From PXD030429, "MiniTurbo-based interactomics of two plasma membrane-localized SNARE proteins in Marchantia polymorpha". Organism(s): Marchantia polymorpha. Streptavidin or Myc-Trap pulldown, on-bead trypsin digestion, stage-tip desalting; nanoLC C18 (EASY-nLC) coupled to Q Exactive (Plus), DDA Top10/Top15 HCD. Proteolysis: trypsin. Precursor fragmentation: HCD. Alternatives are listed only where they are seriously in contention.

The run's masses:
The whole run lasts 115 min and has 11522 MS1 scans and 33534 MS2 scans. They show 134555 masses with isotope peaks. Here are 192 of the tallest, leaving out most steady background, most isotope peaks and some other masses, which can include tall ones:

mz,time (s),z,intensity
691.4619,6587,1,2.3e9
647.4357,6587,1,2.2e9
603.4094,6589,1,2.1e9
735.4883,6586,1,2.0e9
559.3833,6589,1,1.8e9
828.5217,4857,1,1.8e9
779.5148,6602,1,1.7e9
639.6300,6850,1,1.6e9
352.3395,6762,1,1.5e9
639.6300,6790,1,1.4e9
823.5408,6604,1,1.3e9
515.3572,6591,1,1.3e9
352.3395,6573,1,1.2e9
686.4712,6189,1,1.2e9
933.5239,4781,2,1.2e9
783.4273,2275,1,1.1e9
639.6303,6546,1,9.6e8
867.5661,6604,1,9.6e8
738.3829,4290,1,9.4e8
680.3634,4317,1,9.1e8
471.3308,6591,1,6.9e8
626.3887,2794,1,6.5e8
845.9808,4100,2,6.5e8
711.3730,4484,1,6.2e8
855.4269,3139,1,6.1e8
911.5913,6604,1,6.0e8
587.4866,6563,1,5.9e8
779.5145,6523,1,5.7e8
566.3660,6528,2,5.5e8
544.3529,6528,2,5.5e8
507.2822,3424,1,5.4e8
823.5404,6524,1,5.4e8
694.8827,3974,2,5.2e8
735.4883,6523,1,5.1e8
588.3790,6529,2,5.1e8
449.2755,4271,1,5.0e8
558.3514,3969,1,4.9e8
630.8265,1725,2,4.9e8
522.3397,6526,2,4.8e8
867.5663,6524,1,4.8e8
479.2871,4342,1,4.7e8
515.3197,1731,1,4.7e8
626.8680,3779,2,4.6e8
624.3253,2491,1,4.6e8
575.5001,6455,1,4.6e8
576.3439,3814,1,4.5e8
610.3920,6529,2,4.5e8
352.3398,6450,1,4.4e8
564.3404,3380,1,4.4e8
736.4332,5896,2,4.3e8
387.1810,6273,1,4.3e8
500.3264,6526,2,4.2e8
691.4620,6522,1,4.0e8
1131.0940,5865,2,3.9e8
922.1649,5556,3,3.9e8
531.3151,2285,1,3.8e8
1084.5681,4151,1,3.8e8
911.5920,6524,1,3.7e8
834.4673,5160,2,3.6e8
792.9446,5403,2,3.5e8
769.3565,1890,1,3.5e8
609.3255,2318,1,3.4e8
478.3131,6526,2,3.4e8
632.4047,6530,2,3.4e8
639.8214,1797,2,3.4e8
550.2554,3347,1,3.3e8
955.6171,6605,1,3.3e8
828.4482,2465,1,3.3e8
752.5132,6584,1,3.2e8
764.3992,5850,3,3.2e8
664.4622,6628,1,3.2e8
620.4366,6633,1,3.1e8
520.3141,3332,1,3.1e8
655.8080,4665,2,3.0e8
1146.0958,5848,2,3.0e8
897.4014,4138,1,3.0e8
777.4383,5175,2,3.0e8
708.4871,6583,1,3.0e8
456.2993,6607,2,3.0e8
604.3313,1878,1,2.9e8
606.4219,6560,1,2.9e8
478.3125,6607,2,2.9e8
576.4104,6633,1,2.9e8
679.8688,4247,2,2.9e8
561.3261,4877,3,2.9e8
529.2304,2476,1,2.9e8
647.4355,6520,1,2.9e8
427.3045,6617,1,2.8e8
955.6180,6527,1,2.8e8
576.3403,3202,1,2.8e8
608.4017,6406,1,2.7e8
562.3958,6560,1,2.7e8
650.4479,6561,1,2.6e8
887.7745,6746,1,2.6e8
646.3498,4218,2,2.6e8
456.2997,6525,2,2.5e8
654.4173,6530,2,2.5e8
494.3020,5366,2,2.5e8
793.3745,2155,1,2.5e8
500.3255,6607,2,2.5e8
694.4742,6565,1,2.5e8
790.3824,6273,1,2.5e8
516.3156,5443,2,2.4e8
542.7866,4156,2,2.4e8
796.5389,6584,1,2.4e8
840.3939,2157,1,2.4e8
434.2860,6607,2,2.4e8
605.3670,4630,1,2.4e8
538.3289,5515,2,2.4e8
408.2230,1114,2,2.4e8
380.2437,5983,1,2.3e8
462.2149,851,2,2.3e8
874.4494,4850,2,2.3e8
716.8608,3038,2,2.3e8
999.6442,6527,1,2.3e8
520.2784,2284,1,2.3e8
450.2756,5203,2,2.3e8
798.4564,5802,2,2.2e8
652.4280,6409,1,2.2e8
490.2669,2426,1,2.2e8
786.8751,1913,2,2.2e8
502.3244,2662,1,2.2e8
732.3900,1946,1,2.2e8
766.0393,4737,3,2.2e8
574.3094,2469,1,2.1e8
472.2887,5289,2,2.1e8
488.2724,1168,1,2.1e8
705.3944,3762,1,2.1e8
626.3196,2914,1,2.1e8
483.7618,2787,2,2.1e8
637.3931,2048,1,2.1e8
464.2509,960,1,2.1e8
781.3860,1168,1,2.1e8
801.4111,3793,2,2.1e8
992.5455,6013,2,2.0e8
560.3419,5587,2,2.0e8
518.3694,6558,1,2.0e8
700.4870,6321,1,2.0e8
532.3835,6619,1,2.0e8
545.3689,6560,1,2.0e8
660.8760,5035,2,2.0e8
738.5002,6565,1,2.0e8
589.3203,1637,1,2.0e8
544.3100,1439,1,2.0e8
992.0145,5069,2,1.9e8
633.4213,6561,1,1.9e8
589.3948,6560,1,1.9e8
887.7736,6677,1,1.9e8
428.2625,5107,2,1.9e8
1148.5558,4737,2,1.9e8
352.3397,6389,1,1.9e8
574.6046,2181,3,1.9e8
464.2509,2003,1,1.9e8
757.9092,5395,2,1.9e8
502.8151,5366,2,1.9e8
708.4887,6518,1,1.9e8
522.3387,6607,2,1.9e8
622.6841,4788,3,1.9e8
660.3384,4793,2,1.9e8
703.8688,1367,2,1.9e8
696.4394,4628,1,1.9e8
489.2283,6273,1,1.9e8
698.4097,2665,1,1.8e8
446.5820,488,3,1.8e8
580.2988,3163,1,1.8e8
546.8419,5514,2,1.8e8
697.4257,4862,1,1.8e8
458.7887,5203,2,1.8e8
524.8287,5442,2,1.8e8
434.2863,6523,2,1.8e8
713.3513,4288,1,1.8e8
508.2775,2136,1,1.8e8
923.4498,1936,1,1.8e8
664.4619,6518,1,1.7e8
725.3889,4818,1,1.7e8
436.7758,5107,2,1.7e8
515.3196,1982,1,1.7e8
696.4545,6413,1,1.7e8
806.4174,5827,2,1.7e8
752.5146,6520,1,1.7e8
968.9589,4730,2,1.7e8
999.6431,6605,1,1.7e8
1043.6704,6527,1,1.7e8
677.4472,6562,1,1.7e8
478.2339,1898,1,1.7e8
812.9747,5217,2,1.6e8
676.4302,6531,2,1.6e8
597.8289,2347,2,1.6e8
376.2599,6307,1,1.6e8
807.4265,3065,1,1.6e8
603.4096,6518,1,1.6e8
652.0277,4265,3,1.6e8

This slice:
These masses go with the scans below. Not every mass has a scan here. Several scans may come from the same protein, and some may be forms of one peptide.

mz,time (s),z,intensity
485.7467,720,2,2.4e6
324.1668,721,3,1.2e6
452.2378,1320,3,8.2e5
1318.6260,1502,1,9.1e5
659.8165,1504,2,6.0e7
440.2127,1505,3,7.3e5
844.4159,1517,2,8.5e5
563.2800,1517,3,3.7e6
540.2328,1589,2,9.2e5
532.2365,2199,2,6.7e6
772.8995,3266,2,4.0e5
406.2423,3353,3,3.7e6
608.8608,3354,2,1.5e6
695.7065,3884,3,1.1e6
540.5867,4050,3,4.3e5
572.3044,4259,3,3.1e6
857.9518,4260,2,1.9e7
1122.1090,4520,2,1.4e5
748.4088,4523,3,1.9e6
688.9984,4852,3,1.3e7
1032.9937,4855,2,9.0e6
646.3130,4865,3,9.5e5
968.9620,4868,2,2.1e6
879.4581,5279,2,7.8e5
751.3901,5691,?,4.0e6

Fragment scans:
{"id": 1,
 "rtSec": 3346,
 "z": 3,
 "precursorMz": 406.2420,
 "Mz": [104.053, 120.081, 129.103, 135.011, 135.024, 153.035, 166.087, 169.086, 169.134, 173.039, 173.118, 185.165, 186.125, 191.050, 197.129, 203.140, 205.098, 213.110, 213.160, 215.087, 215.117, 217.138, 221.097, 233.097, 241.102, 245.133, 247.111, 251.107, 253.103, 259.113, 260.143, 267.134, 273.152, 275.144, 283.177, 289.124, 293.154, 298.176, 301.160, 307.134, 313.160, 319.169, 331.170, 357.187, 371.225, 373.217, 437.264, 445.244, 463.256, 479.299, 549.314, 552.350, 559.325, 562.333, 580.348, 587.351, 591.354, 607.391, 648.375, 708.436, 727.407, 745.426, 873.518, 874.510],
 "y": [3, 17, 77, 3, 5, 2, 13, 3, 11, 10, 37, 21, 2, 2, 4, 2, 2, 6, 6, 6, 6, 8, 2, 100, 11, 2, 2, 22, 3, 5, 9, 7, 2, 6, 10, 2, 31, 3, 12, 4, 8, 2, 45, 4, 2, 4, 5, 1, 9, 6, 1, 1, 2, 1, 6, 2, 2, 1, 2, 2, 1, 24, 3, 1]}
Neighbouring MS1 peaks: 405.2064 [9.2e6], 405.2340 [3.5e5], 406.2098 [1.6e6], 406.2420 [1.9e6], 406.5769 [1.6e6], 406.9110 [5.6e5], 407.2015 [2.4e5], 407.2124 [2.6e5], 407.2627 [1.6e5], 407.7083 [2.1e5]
Fragment matches:
- immonium M, 104.05
- immonium F, 120.08
- y1, 166.09
- a2, 185.17
- b2, 213.16
- y2, 267.13
- y7(2+), 373.22
- y8(2+), 437.26
- y4-18, 445.24
- y4, 463.26
- y10(2+), 559.33
- y5, 591.35
- y6, 648.38
- y7, 745.43
- y8, 873.52
Match: VLMKPGKPVTF
Estimated probability: 99%

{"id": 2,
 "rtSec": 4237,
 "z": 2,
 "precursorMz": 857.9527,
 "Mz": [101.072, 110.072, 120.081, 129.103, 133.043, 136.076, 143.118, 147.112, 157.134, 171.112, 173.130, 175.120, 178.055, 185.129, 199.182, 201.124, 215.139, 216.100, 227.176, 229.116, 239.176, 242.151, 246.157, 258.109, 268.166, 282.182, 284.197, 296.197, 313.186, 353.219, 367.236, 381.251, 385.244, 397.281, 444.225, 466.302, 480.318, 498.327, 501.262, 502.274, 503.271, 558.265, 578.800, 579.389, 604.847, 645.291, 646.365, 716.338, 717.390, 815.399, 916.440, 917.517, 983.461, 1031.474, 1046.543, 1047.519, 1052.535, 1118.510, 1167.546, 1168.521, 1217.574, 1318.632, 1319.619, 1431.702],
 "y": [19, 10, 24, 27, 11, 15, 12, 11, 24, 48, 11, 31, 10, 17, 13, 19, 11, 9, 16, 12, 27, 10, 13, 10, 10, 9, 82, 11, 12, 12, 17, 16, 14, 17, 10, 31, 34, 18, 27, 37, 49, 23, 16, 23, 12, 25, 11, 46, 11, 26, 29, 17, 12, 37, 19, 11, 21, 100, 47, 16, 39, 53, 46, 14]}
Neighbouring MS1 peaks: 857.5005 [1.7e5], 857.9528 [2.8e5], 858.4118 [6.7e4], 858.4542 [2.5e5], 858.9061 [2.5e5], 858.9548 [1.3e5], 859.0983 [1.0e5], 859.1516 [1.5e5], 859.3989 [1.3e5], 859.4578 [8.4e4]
Fragment matches:
- a2, 143.12
- int. AI-28, 157.13
- b2, 171.11
- int. TV-28, 173.13
- y1, 175.12
- int. AI, 185.13
- int. IL-28, 199.18
- int. TV, 201.12
- int. LT, 215.14
- int. IL, 227.18
- b3, 284.20
- b4, 397.28
- y4, 444.23
- b5-18, 480.32
- b5, 498.33
- y6, 558.27
- b6-18, 579.39
- y7, 645.29
- y8, 716.34
- y9, 815.40
- y10, 916.44
- y11, 1031.47
- y12, 1118.51
- y13, 1217.57
- y14, 1318.63
- y15, 1431.70
Match: VAILTVSDTVASGGGPDR
Estimated probability: 99%

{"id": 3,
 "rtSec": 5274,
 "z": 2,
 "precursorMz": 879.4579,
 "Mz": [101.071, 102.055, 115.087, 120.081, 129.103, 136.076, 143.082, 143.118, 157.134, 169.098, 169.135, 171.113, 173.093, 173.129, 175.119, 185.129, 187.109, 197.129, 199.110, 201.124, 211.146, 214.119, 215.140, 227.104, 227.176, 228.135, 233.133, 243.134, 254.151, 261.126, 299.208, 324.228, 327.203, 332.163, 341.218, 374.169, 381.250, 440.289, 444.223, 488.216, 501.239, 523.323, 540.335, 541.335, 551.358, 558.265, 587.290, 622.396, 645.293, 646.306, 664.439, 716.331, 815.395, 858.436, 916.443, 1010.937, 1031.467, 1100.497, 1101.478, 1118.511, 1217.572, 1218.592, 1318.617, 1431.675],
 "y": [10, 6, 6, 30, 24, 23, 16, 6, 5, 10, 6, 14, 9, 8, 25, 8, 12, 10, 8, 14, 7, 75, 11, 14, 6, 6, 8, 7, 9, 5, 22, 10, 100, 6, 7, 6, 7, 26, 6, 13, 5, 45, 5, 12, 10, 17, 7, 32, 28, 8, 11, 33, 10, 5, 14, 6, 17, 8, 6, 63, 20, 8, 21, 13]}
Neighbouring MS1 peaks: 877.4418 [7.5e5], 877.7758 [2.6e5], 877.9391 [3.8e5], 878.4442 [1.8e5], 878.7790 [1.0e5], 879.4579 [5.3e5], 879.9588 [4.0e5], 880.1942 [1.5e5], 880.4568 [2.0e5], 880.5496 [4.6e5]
Against scan 2, the neutral mass is about 43.01 Da heavier. Recurring here: scan 2's y7, y8, y9, y10, y11, y12, y13 and y14. Moved by the same mass: scan 2's b2 to 214.12, b3 to 327.20, b4 to 440.29, b5 to 541.34.
Fragment matches:
- a1, 115.09
- b1, 143.08
- int. VA-28, 143.12
- int. AI-28, 157.13
- int. VS-18, 169.10
- int. VA, 171.11
- int. TV-28, 173.13
- y1, 175.12
- int. AI, 185.13
- int. VS, 187.11
- int. LT-18, 197.13
- int. TV, 201.12
- b2, 214.12
- int. LT, 215.14
- int. IL, 227.18
- a3, 299.21
- b3, 327.20
- b4, 440.29
- y4, 444.22
- y5, 501.24
- b5-18, 523.32
- b5, 541.34
- y6, 558.27
- b6-18, 622.40
- y7, 645.29
- y8, 716.33
- y9, 815.40
- y10, 916.44
- y11, 1031.47
- y12-18, 1100.50
- y12-17, 1101.48
- y12, 1118.51
- y13, 1217.57
- y14, 1318.62
Match: (carb)-VAILTVSDTVASGGGPDR
Estimated probability: 90%

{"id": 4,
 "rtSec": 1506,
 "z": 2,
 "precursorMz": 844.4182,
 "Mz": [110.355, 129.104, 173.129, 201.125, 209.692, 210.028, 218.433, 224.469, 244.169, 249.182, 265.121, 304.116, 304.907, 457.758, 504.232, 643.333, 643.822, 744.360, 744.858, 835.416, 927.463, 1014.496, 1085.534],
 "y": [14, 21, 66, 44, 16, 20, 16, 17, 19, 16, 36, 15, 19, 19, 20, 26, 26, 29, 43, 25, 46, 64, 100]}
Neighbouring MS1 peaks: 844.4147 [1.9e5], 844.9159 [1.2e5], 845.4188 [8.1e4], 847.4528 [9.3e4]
Fragment matches:
- y1-18, 129.10
- a2, 173.13
- b2, 201.13
- y2, 244.17
- int. SDT, 304.12
- b5, 504.23
- y14(2+), 643.33
- y16(2+), 744.36
- y16(2+) 13C, 744.86
- precursor-18(2+), 835.42
- y10, 927.46
- y11, 1014.50
- y12, 1085.53
Match: TVSDTVASGGGPDRSGPK
Estimated probability: 90%

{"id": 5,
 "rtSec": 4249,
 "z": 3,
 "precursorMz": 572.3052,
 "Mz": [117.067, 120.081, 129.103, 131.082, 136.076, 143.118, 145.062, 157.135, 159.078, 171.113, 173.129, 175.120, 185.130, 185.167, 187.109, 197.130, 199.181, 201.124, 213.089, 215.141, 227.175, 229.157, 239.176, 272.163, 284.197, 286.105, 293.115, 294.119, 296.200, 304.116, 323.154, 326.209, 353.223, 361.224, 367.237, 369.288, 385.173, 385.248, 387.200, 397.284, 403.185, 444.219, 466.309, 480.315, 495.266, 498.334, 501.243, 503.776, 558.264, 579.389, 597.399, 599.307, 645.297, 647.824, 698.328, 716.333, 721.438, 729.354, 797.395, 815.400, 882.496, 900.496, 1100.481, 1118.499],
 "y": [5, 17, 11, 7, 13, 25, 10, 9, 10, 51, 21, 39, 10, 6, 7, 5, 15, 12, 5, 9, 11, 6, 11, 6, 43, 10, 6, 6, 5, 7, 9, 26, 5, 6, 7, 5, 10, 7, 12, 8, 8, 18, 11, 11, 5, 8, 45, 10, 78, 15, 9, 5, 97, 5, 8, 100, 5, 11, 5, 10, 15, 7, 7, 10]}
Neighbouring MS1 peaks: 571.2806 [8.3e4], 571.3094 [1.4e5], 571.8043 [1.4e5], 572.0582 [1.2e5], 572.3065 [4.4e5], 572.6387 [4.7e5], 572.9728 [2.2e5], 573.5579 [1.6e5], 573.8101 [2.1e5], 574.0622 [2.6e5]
Same neutral mass as scan 2, at another charge and at about the same time. The peaks in common include scan 2's b5, y1, y4, y6, y7, y8, y9 and y12.
Fragment matches:
- int. SG-28, 117.07
- int. AS-28, 131.08
- a2, 143.12
- int. SG, 145.06
- int. AI-28, 157.14
- int. AS, 159.08
- b2, 171.11
- int. TV-28, 173.13
- y1, 175.12
- int. AI, 185.13
- int. VS, 187.11
- int. LT-18, 197.13
- int. IL-28, 199.18
- int. TV, 201.12
- int. PD, 213.09
- int. LT, 215.14
- int. IL, 227.18
- int. TVA, 272.16
- b3, 284.20
- int. SDT-18, 286.11
- int. SDT, 304.12
- y7(2+), 323.15
- a4, 369.29
- y3, 387.20
- b4, 397.28
- int. TVSD, 403.19
- y4, 444.22
- b5-18, 480.32
- b5, 498.33
- y5, 501.24
- y6, 558.26
- b6-18, 579.39
- b6, 597.40
- y7, 645.30
- y8-18, 698.33
- y8, 716.33
- y9-18, 797.40
- y9, 815.40
- b9-18, 882.50
- y12, 1118.50
Match: VAILTVSDTVASGGGPDR
Estimated probability: 99%

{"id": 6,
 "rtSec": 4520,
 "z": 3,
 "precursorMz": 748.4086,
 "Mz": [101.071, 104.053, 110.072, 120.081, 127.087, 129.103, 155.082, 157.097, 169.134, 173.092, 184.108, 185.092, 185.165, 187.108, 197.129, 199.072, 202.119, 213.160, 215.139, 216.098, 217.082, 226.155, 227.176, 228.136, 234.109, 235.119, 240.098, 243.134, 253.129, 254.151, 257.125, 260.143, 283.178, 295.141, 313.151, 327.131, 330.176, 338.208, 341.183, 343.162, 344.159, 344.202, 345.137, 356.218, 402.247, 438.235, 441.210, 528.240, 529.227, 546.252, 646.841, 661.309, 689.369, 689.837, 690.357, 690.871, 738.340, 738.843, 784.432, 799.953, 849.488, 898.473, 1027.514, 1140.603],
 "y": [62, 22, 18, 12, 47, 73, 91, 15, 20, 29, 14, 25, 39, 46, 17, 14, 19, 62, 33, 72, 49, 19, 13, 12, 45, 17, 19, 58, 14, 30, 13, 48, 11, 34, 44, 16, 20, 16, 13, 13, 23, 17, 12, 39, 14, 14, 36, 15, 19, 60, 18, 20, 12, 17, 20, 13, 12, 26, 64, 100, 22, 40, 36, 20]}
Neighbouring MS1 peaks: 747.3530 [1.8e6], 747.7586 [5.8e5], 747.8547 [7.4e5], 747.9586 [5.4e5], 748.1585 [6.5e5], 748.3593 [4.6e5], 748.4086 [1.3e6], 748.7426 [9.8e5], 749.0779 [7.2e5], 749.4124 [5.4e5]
Fragment matches:
- immonium Q, 101.07
- immonium M, 104.05
- immonium F, 120.08
- a2, 185.17
- b2, 213.16
- y2-18, 216.10
- y2-17, 217.08
- b4-17(2+), 228.14
- y2, 234.11
- int. KPG, 283.18
- int. PSQ-18, 295.14
- int. PSQ, 313.15
- y3-18, 344.16
- b3, 344.20
- y3-17, 345.14
- int. PSQQ, 441.21
- y5-18, 528.24
- y5-17, 529.23
- y5, 546.25
- b15(2+), 799.95
- b16(2+), 849.49
- y10-18, 1027.51
Match: VLMKPGKPVTFATIDVPSQQS
Estimated probability: 90%

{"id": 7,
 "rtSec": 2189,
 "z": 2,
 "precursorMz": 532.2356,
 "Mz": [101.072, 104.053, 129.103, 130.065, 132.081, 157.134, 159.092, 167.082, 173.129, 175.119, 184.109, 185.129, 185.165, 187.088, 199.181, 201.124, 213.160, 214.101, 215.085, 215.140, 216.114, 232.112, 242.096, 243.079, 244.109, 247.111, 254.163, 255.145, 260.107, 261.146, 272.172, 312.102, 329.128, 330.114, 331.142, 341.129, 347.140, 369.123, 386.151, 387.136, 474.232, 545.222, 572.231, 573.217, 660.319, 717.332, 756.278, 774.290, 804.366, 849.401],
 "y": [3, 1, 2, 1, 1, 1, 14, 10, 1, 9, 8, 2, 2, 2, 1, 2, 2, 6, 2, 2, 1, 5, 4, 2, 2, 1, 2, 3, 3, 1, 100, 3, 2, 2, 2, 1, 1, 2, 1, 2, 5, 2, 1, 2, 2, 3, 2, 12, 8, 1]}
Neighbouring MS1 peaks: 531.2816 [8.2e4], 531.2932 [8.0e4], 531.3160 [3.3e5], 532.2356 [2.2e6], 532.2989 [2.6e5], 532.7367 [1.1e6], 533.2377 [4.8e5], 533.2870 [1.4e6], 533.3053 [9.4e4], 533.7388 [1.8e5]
Fragment matches:
- a1, 101.07
- immonium M, 104.05
- immonium W, 159.09
- y1, 175.12
- int. GW-28, 216.11
- a2, 232.11
- b2-18, 242.10
- b2-17, 243.08
- int. GW, 244.11
- y2-18, 254.16
- y2-17, 255.15
- b2, 260.11
- y2, 272.17
- b3-18, 329.13
- b3-17, 330.11
- int. SGW, 331.14
- b3, 347.14
- b4-18, 386.15
- b4-17, 387.14
- y4, 474.23
- b5-18, 572.23
- b5-17, 573.22
- y6, 717.33
- b7-18, 774.29
- y7, 804.37
Match: QMSGWSDPR
Estimated probability: 99%

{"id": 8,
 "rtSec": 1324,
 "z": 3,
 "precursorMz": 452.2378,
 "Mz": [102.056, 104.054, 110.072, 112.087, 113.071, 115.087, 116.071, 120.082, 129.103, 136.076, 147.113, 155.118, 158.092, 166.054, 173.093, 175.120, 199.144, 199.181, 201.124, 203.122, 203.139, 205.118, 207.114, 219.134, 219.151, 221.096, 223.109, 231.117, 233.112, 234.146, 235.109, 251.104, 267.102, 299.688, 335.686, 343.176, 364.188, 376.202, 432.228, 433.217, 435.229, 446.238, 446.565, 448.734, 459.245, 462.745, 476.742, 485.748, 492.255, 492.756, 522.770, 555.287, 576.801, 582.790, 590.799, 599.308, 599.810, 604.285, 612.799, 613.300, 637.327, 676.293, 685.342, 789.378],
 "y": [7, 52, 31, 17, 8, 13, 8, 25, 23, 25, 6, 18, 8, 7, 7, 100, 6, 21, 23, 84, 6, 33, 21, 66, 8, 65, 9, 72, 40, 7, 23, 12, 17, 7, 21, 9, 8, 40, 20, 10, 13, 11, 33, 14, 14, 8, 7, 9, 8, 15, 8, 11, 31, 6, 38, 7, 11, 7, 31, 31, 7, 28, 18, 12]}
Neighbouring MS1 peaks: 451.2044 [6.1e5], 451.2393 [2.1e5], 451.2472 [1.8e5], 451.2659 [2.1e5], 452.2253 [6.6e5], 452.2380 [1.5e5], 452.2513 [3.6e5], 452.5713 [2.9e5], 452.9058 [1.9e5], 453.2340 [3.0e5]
Fragment matches:
- immonium E, 102.06
- immonium H, 110.07
- immonium R-17, 112.09
- immonium F, 120.08
- y1-17, 158.09
- y1, 175.12
- a2, 201.12
- b5(2+), 335.69
- y5(2+), 343.18
- y8(3+), 376.20
- precursor-18(3+), 446.24
- precursor-17(3+), 446.57
- b7(2+), 448.73
- y3, 459.25
- y7-18(2+), 476.74
- y7(2+), 485.75
- y8-17(2+), 555.29
- b9(2+), 590.80
- y9-17(2+), 612.80
- y9-17(2+) 13C, 613.30
- y5, 685.34
Match: LDRERPEFHR
Estimated probability: 90%

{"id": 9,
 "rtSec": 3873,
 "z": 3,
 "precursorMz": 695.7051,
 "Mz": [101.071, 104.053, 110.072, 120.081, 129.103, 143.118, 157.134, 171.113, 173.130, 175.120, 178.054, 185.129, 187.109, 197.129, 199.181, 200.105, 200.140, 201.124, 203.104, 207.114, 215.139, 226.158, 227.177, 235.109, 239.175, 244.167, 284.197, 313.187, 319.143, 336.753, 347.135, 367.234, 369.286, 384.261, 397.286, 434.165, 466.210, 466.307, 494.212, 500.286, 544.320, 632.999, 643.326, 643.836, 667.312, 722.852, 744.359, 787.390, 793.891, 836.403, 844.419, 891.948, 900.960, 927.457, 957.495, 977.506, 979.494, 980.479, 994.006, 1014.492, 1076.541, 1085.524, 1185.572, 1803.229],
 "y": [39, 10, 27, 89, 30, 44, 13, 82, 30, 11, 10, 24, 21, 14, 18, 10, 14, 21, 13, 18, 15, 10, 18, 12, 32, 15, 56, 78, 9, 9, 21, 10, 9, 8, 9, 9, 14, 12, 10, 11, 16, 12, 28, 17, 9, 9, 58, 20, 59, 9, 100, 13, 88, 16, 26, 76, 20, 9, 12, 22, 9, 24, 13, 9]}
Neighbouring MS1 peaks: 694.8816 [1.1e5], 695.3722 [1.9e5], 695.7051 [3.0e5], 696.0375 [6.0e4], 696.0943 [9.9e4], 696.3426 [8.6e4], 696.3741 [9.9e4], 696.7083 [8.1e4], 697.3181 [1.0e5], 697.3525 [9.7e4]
Fragment matches:
- y1-18, 129.10
- a2, 143.12
- int. AI-28, 157.13
- b2, 171.11
- int. TV-28, 173.13
- int. AI, 185.13
- int. VS, 187.11
- int. LT-18, 197.13
- int. IL-28, 199.18
- int. TV, 201.12
- int. LT, 215.14
- int. IL, 227.18
- y2, 244.17
- b3, 284.20
- a4, 369.29
- b4, 397.29
- y5, 544.32
- y14(2+), 643.33
- y16(2+), 744.36
- y17(2+), 793.89
- y18(2+), 844.42
- y19-18(2+), 891.95
- y19(2+), 900.96
- y10, 927.46
- y20(2+), 957.50
- y11, 1014.49
- y12, 1085.52
Match: VAILTVSDTVASGGGPDRSGPK at M+1
Estimated probability: 99%

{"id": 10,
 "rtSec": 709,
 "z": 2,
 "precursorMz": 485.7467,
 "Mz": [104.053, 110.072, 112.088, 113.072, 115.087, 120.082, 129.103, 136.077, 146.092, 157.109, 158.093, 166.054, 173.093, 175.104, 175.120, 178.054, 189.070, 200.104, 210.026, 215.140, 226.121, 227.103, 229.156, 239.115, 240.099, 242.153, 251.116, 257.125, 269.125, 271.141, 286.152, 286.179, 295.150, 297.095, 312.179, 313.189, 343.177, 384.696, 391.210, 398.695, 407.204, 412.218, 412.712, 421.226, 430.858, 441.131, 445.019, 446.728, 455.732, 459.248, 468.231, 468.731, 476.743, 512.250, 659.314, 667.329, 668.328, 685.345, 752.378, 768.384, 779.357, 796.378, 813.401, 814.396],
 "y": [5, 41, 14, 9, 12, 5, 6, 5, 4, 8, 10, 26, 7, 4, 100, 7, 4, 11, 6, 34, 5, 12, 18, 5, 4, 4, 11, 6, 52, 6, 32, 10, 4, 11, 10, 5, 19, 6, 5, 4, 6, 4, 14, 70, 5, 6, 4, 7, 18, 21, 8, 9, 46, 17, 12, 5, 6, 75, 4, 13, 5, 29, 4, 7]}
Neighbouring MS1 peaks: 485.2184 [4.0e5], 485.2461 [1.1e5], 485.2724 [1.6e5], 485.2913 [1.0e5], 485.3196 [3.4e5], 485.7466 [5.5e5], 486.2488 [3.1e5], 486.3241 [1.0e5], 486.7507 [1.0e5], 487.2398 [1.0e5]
Against scan 8, the neutral mass is about 384.21 Da lighter. Recurring here: scan 8's y1, y3, y5 and y5(2+). Shifted by that mass, divided by the ion's charge: scan 8's b9(2+) to 398.70 (b6(2+) here).
Fragment matches:
- immonium H, 110.07
- immonium R-17, 112.09
- immonium F, 120.08
- y1-18, 157.11
- y1-17, 158.09
- y1, 175.12
- int. PE, 227.10
- b2-17, 269.13
- b2, 286.15
- y2-17, 295.15
- y2, 312.18
- y5(2+), 343.18
- b6(2+), 398.70
- y6-18(2+), 412.22
- y6-17(2+), 412.71
- y6(2+), 421.23
- y3, 459.25
- precursor-18(2+), 476.74
- b4, 512.25
- b5, 659.31
- y5-18, 667.33
- y5, 685.35
- a6, 768.38
- b6-17, 779.36
- b6, 796.38
Match: ERPEFHR
Estimated probability: 99%

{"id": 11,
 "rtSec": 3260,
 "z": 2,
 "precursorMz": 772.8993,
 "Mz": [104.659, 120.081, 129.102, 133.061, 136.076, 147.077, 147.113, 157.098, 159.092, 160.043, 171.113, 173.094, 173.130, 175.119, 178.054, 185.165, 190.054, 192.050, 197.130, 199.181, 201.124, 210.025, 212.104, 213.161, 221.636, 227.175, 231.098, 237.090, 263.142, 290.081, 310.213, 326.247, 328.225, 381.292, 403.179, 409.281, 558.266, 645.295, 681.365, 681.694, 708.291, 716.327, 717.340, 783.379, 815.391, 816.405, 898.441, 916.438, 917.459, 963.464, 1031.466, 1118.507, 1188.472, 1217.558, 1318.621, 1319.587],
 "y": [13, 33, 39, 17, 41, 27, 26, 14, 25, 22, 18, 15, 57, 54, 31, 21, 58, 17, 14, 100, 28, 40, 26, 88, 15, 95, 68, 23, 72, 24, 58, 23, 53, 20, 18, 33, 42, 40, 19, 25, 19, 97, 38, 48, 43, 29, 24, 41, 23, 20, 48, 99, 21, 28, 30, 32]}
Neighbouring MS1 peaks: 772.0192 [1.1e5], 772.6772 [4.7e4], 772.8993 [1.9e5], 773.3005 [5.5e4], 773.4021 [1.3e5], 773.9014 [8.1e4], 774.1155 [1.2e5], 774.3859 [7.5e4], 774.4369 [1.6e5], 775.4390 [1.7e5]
Against scan 2, this peptide measures about 170.11 Da lighter. The peaks in common include that scan's y7, y8, y9, y10, y11, y12, y13 and y14. Moved by the same mass: scan 2's b4 to 227.18 (b2 here), b5 to 328.23 (b3 here).
Fragment matches:
- int. VA, 171.11
- int. TV-28, 173.13
- y1, 175.12
- a2, 199.18
- int. TV, 201.12
- int. GGP, 212.10
- b2, 227.18
- b3-18, 310.21
- b3, 328.23
- int. TVSD, 403.18
- b4-18, 409.28
- y6, 558.27
- y7, 645.30
- y8, 716.33
- y9, 815.39
- y10-18, 898.44
- y10, 916.44
- y11, 1031.47
- y12, 1118.51
- y13, 1217.56
- y14, 1318.62
Match: ILTVSDTVASGGGPDR
Estimated probability: 99%

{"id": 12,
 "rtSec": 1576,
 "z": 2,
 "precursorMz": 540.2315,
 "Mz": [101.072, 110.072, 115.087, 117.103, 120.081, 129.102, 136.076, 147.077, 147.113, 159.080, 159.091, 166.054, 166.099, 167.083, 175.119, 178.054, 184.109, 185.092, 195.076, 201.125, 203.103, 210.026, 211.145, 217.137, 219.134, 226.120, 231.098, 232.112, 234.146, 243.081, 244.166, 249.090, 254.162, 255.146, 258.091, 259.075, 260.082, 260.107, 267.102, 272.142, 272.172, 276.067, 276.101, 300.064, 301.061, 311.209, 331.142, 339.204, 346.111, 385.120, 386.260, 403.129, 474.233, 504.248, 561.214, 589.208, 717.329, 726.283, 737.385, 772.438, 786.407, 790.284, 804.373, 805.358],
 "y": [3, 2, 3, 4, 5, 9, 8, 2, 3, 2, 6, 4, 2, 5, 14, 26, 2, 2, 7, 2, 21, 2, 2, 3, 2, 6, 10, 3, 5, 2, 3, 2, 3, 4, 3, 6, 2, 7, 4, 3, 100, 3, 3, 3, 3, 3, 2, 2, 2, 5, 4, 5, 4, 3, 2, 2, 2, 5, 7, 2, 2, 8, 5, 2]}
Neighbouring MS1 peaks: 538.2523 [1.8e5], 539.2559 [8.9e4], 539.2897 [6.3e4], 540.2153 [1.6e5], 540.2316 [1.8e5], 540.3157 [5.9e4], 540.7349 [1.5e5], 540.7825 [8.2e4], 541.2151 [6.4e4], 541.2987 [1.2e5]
Relative to scan 7, the neutral mass is about 15.99 Da heavier. Recurring here: scan 7's y1, y2, y4, y6 and y7. Moved by the same mass: scan 7's b2 to 276.10.
Fragment matches:
- a1, 101.07
- immonium W, 159.09
- y1, 175.12
- y2-18, 254.16
- y2-17, 255.15
- b2-18, 258.09
- b2-17, 259.08
- y2, 272.17
- b2, 276.10
- int. SGW, 331.14
- b3-17, 346.11
- b4-17, 403.13
- y4, 474.23
- b5-17, 589.21
- y6, 717.33
- b7-18, 790.28
- y7, 804.37
Match: QM(ox)SGWSDPR
Estimated probability: 99%

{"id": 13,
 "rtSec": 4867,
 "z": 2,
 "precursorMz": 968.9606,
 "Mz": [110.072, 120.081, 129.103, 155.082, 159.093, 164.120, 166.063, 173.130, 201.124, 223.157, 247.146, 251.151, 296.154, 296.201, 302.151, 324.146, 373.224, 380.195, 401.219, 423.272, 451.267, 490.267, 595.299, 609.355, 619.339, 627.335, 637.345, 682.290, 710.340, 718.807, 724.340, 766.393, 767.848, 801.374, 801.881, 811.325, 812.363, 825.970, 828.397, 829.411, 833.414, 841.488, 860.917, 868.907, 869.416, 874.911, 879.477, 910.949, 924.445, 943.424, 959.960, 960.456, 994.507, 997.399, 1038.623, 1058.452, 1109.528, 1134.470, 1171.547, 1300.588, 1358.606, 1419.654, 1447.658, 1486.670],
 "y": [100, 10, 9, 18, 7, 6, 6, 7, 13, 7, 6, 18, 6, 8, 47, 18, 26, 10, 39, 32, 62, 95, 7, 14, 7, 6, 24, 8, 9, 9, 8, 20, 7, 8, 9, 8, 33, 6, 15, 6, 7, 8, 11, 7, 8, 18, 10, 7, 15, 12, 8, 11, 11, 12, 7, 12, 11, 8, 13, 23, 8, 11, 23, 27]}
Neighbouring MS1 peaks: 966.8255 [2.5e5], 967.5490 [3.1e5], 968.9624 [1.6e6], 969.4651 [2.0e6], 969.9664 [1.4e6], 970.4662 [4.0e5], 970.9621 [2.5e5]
Fragment matches:
- immonium H, 110.07
- immonium F, 120.08
- int. PG, 155.08
- immonium W, 159.09
- a2, 173.13
- b2, 201.12
- int. IH-28, 223.16
- int. FV, 247.15
- int. IH, 251.15
- int. HW-28, 296.15
- b3-18, 296.20
- int. PGF, 302.15
- int. HW, 324.15
- int. PGFV, 401.22
- a4, 423.27
- b4, 451.27
- y5, 490.27
- a5, 609.36
- b5-18, 619.34
- y6, 627.34
- b5, 637.35
- b13(2+), 724.34
- b6, 766.39
- b15(2+), 801.37
- b15(2+) 13C, 801.88
- y15(2+), 812.36
- y9, 828.40
- y16(2+), 868.91
- y16(2+) 13C, 869.42
- b16(2+), 874.91
- b7, 879.48
- b17(2+), 924.45
- y10, 943.42
- precursor-18(2+), 959.96
- precursor-17(2+), 960.46
- b8, 994.51
- y11, 1058.45
- b9, 1109.53
- y12, 1171.55
- y13, 1300.59
- b13, 1447.66
- y14, 1486.67
Match: VTIHWELDDGSGHPGFVA
Estimated probability: 99%

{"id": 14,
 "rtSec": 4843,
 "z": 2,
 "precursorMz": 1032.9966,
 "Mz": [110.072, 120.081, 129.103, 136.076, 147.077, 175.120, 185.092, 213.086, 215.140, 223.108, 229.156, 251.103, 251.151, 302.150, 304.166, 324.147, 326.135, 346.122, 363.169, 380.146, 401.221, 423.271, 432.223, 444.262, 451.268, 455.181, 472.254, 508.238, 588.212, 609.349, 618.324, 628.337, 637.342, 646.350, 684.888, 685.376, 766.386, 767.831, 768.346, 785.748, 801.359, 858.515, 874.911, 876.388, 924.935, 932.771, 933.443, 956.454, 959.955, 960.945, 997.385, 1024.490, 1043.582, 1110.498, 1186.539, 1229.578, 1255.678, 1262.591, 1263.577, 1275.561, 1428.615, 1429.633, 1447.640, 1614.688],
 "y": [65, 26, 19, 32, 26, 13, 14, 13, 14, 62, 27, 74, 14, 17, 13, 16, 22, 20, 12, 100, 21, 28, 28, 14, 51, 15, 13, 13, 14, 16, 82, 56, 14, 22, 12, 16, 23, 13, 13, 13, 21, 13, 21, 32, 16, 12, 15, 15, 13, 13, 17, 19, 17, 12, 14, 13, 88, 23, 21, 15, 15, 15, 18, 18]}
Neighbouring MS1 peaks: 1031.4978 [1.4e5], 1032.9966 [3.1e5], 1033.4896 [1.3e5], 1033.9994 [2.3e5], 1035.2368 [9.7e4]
Compared with scan 13, this peptide measures about 128.07 Da heavier. Recurring here: that scan's b4, b5, b6, b13, b15(2+) and b16(2+). Shifted by that mass, divided by the ion's charge: that scan's y5 to 618.32 (y6 here), y9 to 956.45 (y10 here), y15(2+) to 876.39 (y16(2+) here).
Fragment matches:
- immonium H, 110.07
- immonium F, 120.08
- y1, 147.08
- int. PGF, 302.15
- int. GFV, 304.17
- a4, 423.27
- b4, 451.27
- int. PGFVA, 472.25
- a5, 609.35
- y6, 618.32
- b5, 637.34
- b6, 766.39
- b15(2+), 801.36
- b16(2+), 874.91
- y16(2+), 876.39
- y10, 956.45
- b18(2+), 959.96
- precursor-17(2+), 1024.49
- y14, 1428.62
- b13-18, 1429.63
- b13, 1447.64
- y15, 1614.69
Match: VTIHWELDDGSGHPGFVAQ
Estimated probability: 99%

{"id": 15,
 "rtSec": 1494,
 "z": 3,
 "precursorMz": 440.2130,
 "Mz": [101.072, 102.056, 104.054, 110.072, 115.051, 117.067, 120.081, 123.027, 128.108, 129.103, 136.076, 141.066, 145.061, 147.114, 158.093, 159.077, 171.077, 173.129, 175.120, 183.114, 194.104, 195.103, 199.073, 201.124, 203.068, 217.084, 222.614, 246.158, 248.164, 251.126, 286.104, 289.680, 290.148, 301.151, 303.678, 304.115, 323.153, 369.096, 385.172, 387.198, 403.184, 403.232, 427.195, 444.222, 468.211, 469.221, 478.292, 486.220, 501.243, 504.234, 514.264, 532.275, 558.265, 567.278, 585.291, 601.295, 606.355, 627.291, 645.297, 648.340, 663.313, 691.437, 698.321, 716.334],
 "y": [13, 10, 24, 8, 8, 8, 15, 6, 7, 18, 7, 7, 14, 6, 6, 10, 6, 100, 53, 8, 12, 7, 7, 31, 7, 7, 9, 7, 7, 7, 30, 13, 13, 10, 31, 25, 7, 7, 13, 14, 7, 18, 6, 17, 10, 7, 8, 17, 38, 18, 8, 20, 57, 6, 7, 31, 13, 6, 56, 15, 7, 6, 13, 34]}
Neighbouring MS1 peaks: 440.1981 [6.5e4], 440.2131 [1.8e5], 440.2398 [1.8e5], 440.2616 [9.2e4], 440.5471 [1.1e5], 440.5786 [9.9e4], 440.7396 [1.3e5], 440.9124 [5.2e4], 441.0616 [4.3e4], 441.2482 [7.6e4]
Compared with scan 11, the neutral mass is about 226.17 Da lighter. Shared peaks include that scan's y1, y6, y7 and y8.
Fragment matches:
- int. GG, 115.05
- int. SG-28, 117.07
- int. AS-18, 141.07
- int. SG, 145.06
- y1-17, 158.09
- int. AS, 159.08
- a2, 173.13
- y1, 175.12
- b2-18, 183.11
- y3(2+), 194.10
- int. DT-18, 199.07
- b2, 201.12
- int. SD, 203.07
- int. DT, 217.08
- y4(2+), 222.61
- y5(2+), 251.13
- int. SDT-18, 286.10
- y2, 290.15
- int. SDT, 304.12
- y7(2+), 323.15
- b4-18, 385.17
- y3, 387.20
- b4, 403.18
- y4-17, 427.20
- y4, 444.22
- b5-18, 486.22
- y5, 501.24
- b5, 504.23
- y6, 558.27
- b6-18, 585.29
- y7-18, 627.29
- y7, 645.30
- y8-18, 698.32
- y8, 716.33
Match: TVSDTVASGGGPDR
Estimated probability: 99%

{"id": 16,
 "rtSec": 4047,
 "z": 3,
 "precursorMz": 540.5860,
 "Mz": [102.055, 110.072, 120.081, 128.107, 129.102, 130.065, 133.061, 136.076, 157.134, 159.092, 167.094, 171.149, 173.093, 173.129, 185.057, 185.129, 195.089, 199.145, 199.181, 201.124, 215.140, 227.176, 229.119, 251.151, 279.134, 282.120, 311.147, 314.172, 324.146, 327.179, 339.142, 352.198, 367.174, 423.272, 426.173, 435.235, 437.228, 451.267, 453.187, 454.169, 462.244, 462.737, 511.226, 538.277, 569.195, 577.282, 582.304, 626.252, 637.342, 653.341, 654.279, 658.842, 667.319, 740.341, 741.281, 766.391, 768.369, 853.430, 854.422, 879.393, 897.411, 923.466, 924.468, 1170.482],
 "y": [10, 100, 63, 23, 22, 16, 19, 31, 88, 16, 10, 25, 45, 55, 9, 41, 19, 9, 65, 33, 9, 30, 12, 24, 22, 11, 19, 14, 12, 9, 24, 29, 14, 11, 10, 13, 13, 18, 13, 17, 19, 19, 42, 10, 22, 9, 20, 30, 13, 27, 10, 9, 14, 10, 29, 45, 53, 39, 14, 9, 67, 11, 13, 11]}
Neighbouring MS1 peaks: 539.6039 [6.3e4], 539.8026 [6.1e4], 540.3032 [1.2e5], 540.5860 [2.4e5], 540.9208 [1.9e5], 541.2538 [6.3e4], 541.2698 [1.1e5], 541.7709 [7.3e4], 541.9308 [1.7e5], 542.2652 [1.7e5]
Compared with scan 13, this peptide measures about 317.17 Da lighter. The peaks in common include that scan's b2, b4, b5 and b6. Shifted by that mass: that scan's y5 to 173.09 (y2 here), y9 to 511.23 (y6 here), y10 to 626.25 (y7 here), y11 to 741.28 (y8 here).
Fragment matches:
- immonium E, 102.06
- immonium H, 110.07
- immonium W, 159.09
- y2, 173.09
- a2, 173.13
- b2, 201.12
- int. SGH, 282.12
- int. GSGH, 339.14
- int. TIH, 352.20
- y4, 367.17
- a4, 423.27
- int. IHW, 437.23
- b4, 451.27
- int. HWE, 453.19
- y6, 511.23
- int. TIHW, 538.28
- y7, 626.25
- b5, 637.34
- y8, 741.28
- b6, 766.39
Match: VTIHWELDDGSGHPG
Estimated probability: 99%

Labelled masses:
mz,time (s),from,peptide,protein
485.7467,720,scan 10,ERPEFHR,Molybdopterin biosynthesis protein CNX1 (A0A176WB58)
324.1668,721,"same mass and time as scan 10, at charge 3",ERPEFHR,Molybdopterin biosynthesis protein CNX1 (A0A176WB58)
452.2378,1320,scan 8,LDRERPEFHR,Molybdopterin biosynthesis protein CNX1 (A0A176WB58)
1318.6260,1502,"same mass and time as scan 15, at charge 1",TVSDTVASGGGPDR,Molybdopterin biosynthesis protein CNX1 (A0A176WB58)
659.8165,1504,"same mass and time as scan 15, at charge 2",TVSDTVASGGGPDR,Molybdopterin biosynthesis protein CNX1 (A0A176WB58)
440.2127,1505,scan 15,TVSDTVASGGGPDR,Molybdopterin biosynthesis protein CNX1 (A0A176WB58)
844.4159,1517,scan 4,TVSDTVASGGGPDRSGPK,Molybdopterin biosynthesis protein CNX1 (A0A176WB58)
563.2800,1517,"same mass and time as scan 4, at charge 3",TVSDTVASGGGPDRSGPK,Molybdopterin biosynthesis protein CNX1 (A0A176WB58)
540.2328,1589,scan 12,QM(ox)SGWSDPR,Molybdopterin biosynthesis protein CNX1 (A0A176WB58)
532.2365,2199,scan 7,QMSGWSDPR,Molybdopterin biosynthesis protein CNX1 (A0A176WB58)
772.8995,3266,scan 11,ILTVSDTVASGGGPDR,Molybdopterin biosynthesis protein CNX1 (A0A176WB58)
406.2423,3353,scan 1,VLMKPGKPVTF,Molybdopterin biosynthesis protein CNX1 (A0A176WB58)
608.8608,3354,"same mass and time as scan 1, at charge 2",VLMKPGKPVTF,Molybdopterin biosynthesis protein CNX1 (A0A176WB58)
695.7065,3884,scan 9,VAILTVSDTVASGGGPDRSGPK at M+1,Molybdopterin biosynthesis protein CNX1 (A0A176WB58)
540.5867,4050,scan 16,VTIHWELDDGSGHPG,Molybdopterin biosynthesis protein CNX1 (A0A176WB58)
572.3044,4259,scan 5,VAILTVSDTVASGGGPDR,Molybdopterin biosynthesis protein CNX1 (A0A176WB58)
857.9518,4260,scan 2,VAILTVSDTVASGGGPDR,Molybdopterin biosynthesis protein CNX1 (A0A176WB58)
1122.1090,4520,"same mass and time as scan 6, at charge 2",VLMKPGKPVTFATIDVPSQQS,Molybdopterin biosynthesis protein CNX1 (A0A176WB58)
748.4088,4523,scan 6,VLMKPGKPVTFATIDVPSQQS,Molybdopterin biosynthesis protein CNX1 (A0A176WB58)
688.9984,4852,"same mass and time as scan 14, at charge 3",VTIHWELDDGSGHPGFVAQ,Molybdopterin biosynthesis protein CNX1 (A0A176WB58)
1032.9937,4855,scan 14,VTIHWELDDGSGHPGFVAQ,Molybdopterin biosynthesis protein CNX1 (A0A176WB58)
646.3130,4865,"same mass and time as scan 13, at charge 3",VTIHWELDDGSGHPGFVA,Molybdopterin biosynthesis protein CNX1 (A0A176WB58)
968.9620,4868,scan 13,VTIHWELDDGSGHPGFVA,Molybdopterin biosynthesis protein CNX1 (A0A176WB58)
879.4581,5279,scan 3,(carb)-VAILTVSDTVASGGGPDR,Molybdopterin biosynthesis protein CNX1 (A0A176WB58)
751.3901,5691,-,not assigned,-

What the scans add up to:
- Scans 1, 2, 3, 4, 5, 6, 7, 8, 9, 10, 11, 12, 13, 14, 15 and 16: 13 peptides of Molybdopterin biosynthesis protein CNX1 (AXG93_4295s1190, A0A176WB58). These scans cover residues 265-285, 317-325, 339-367 and 467-488 of its 672 residues.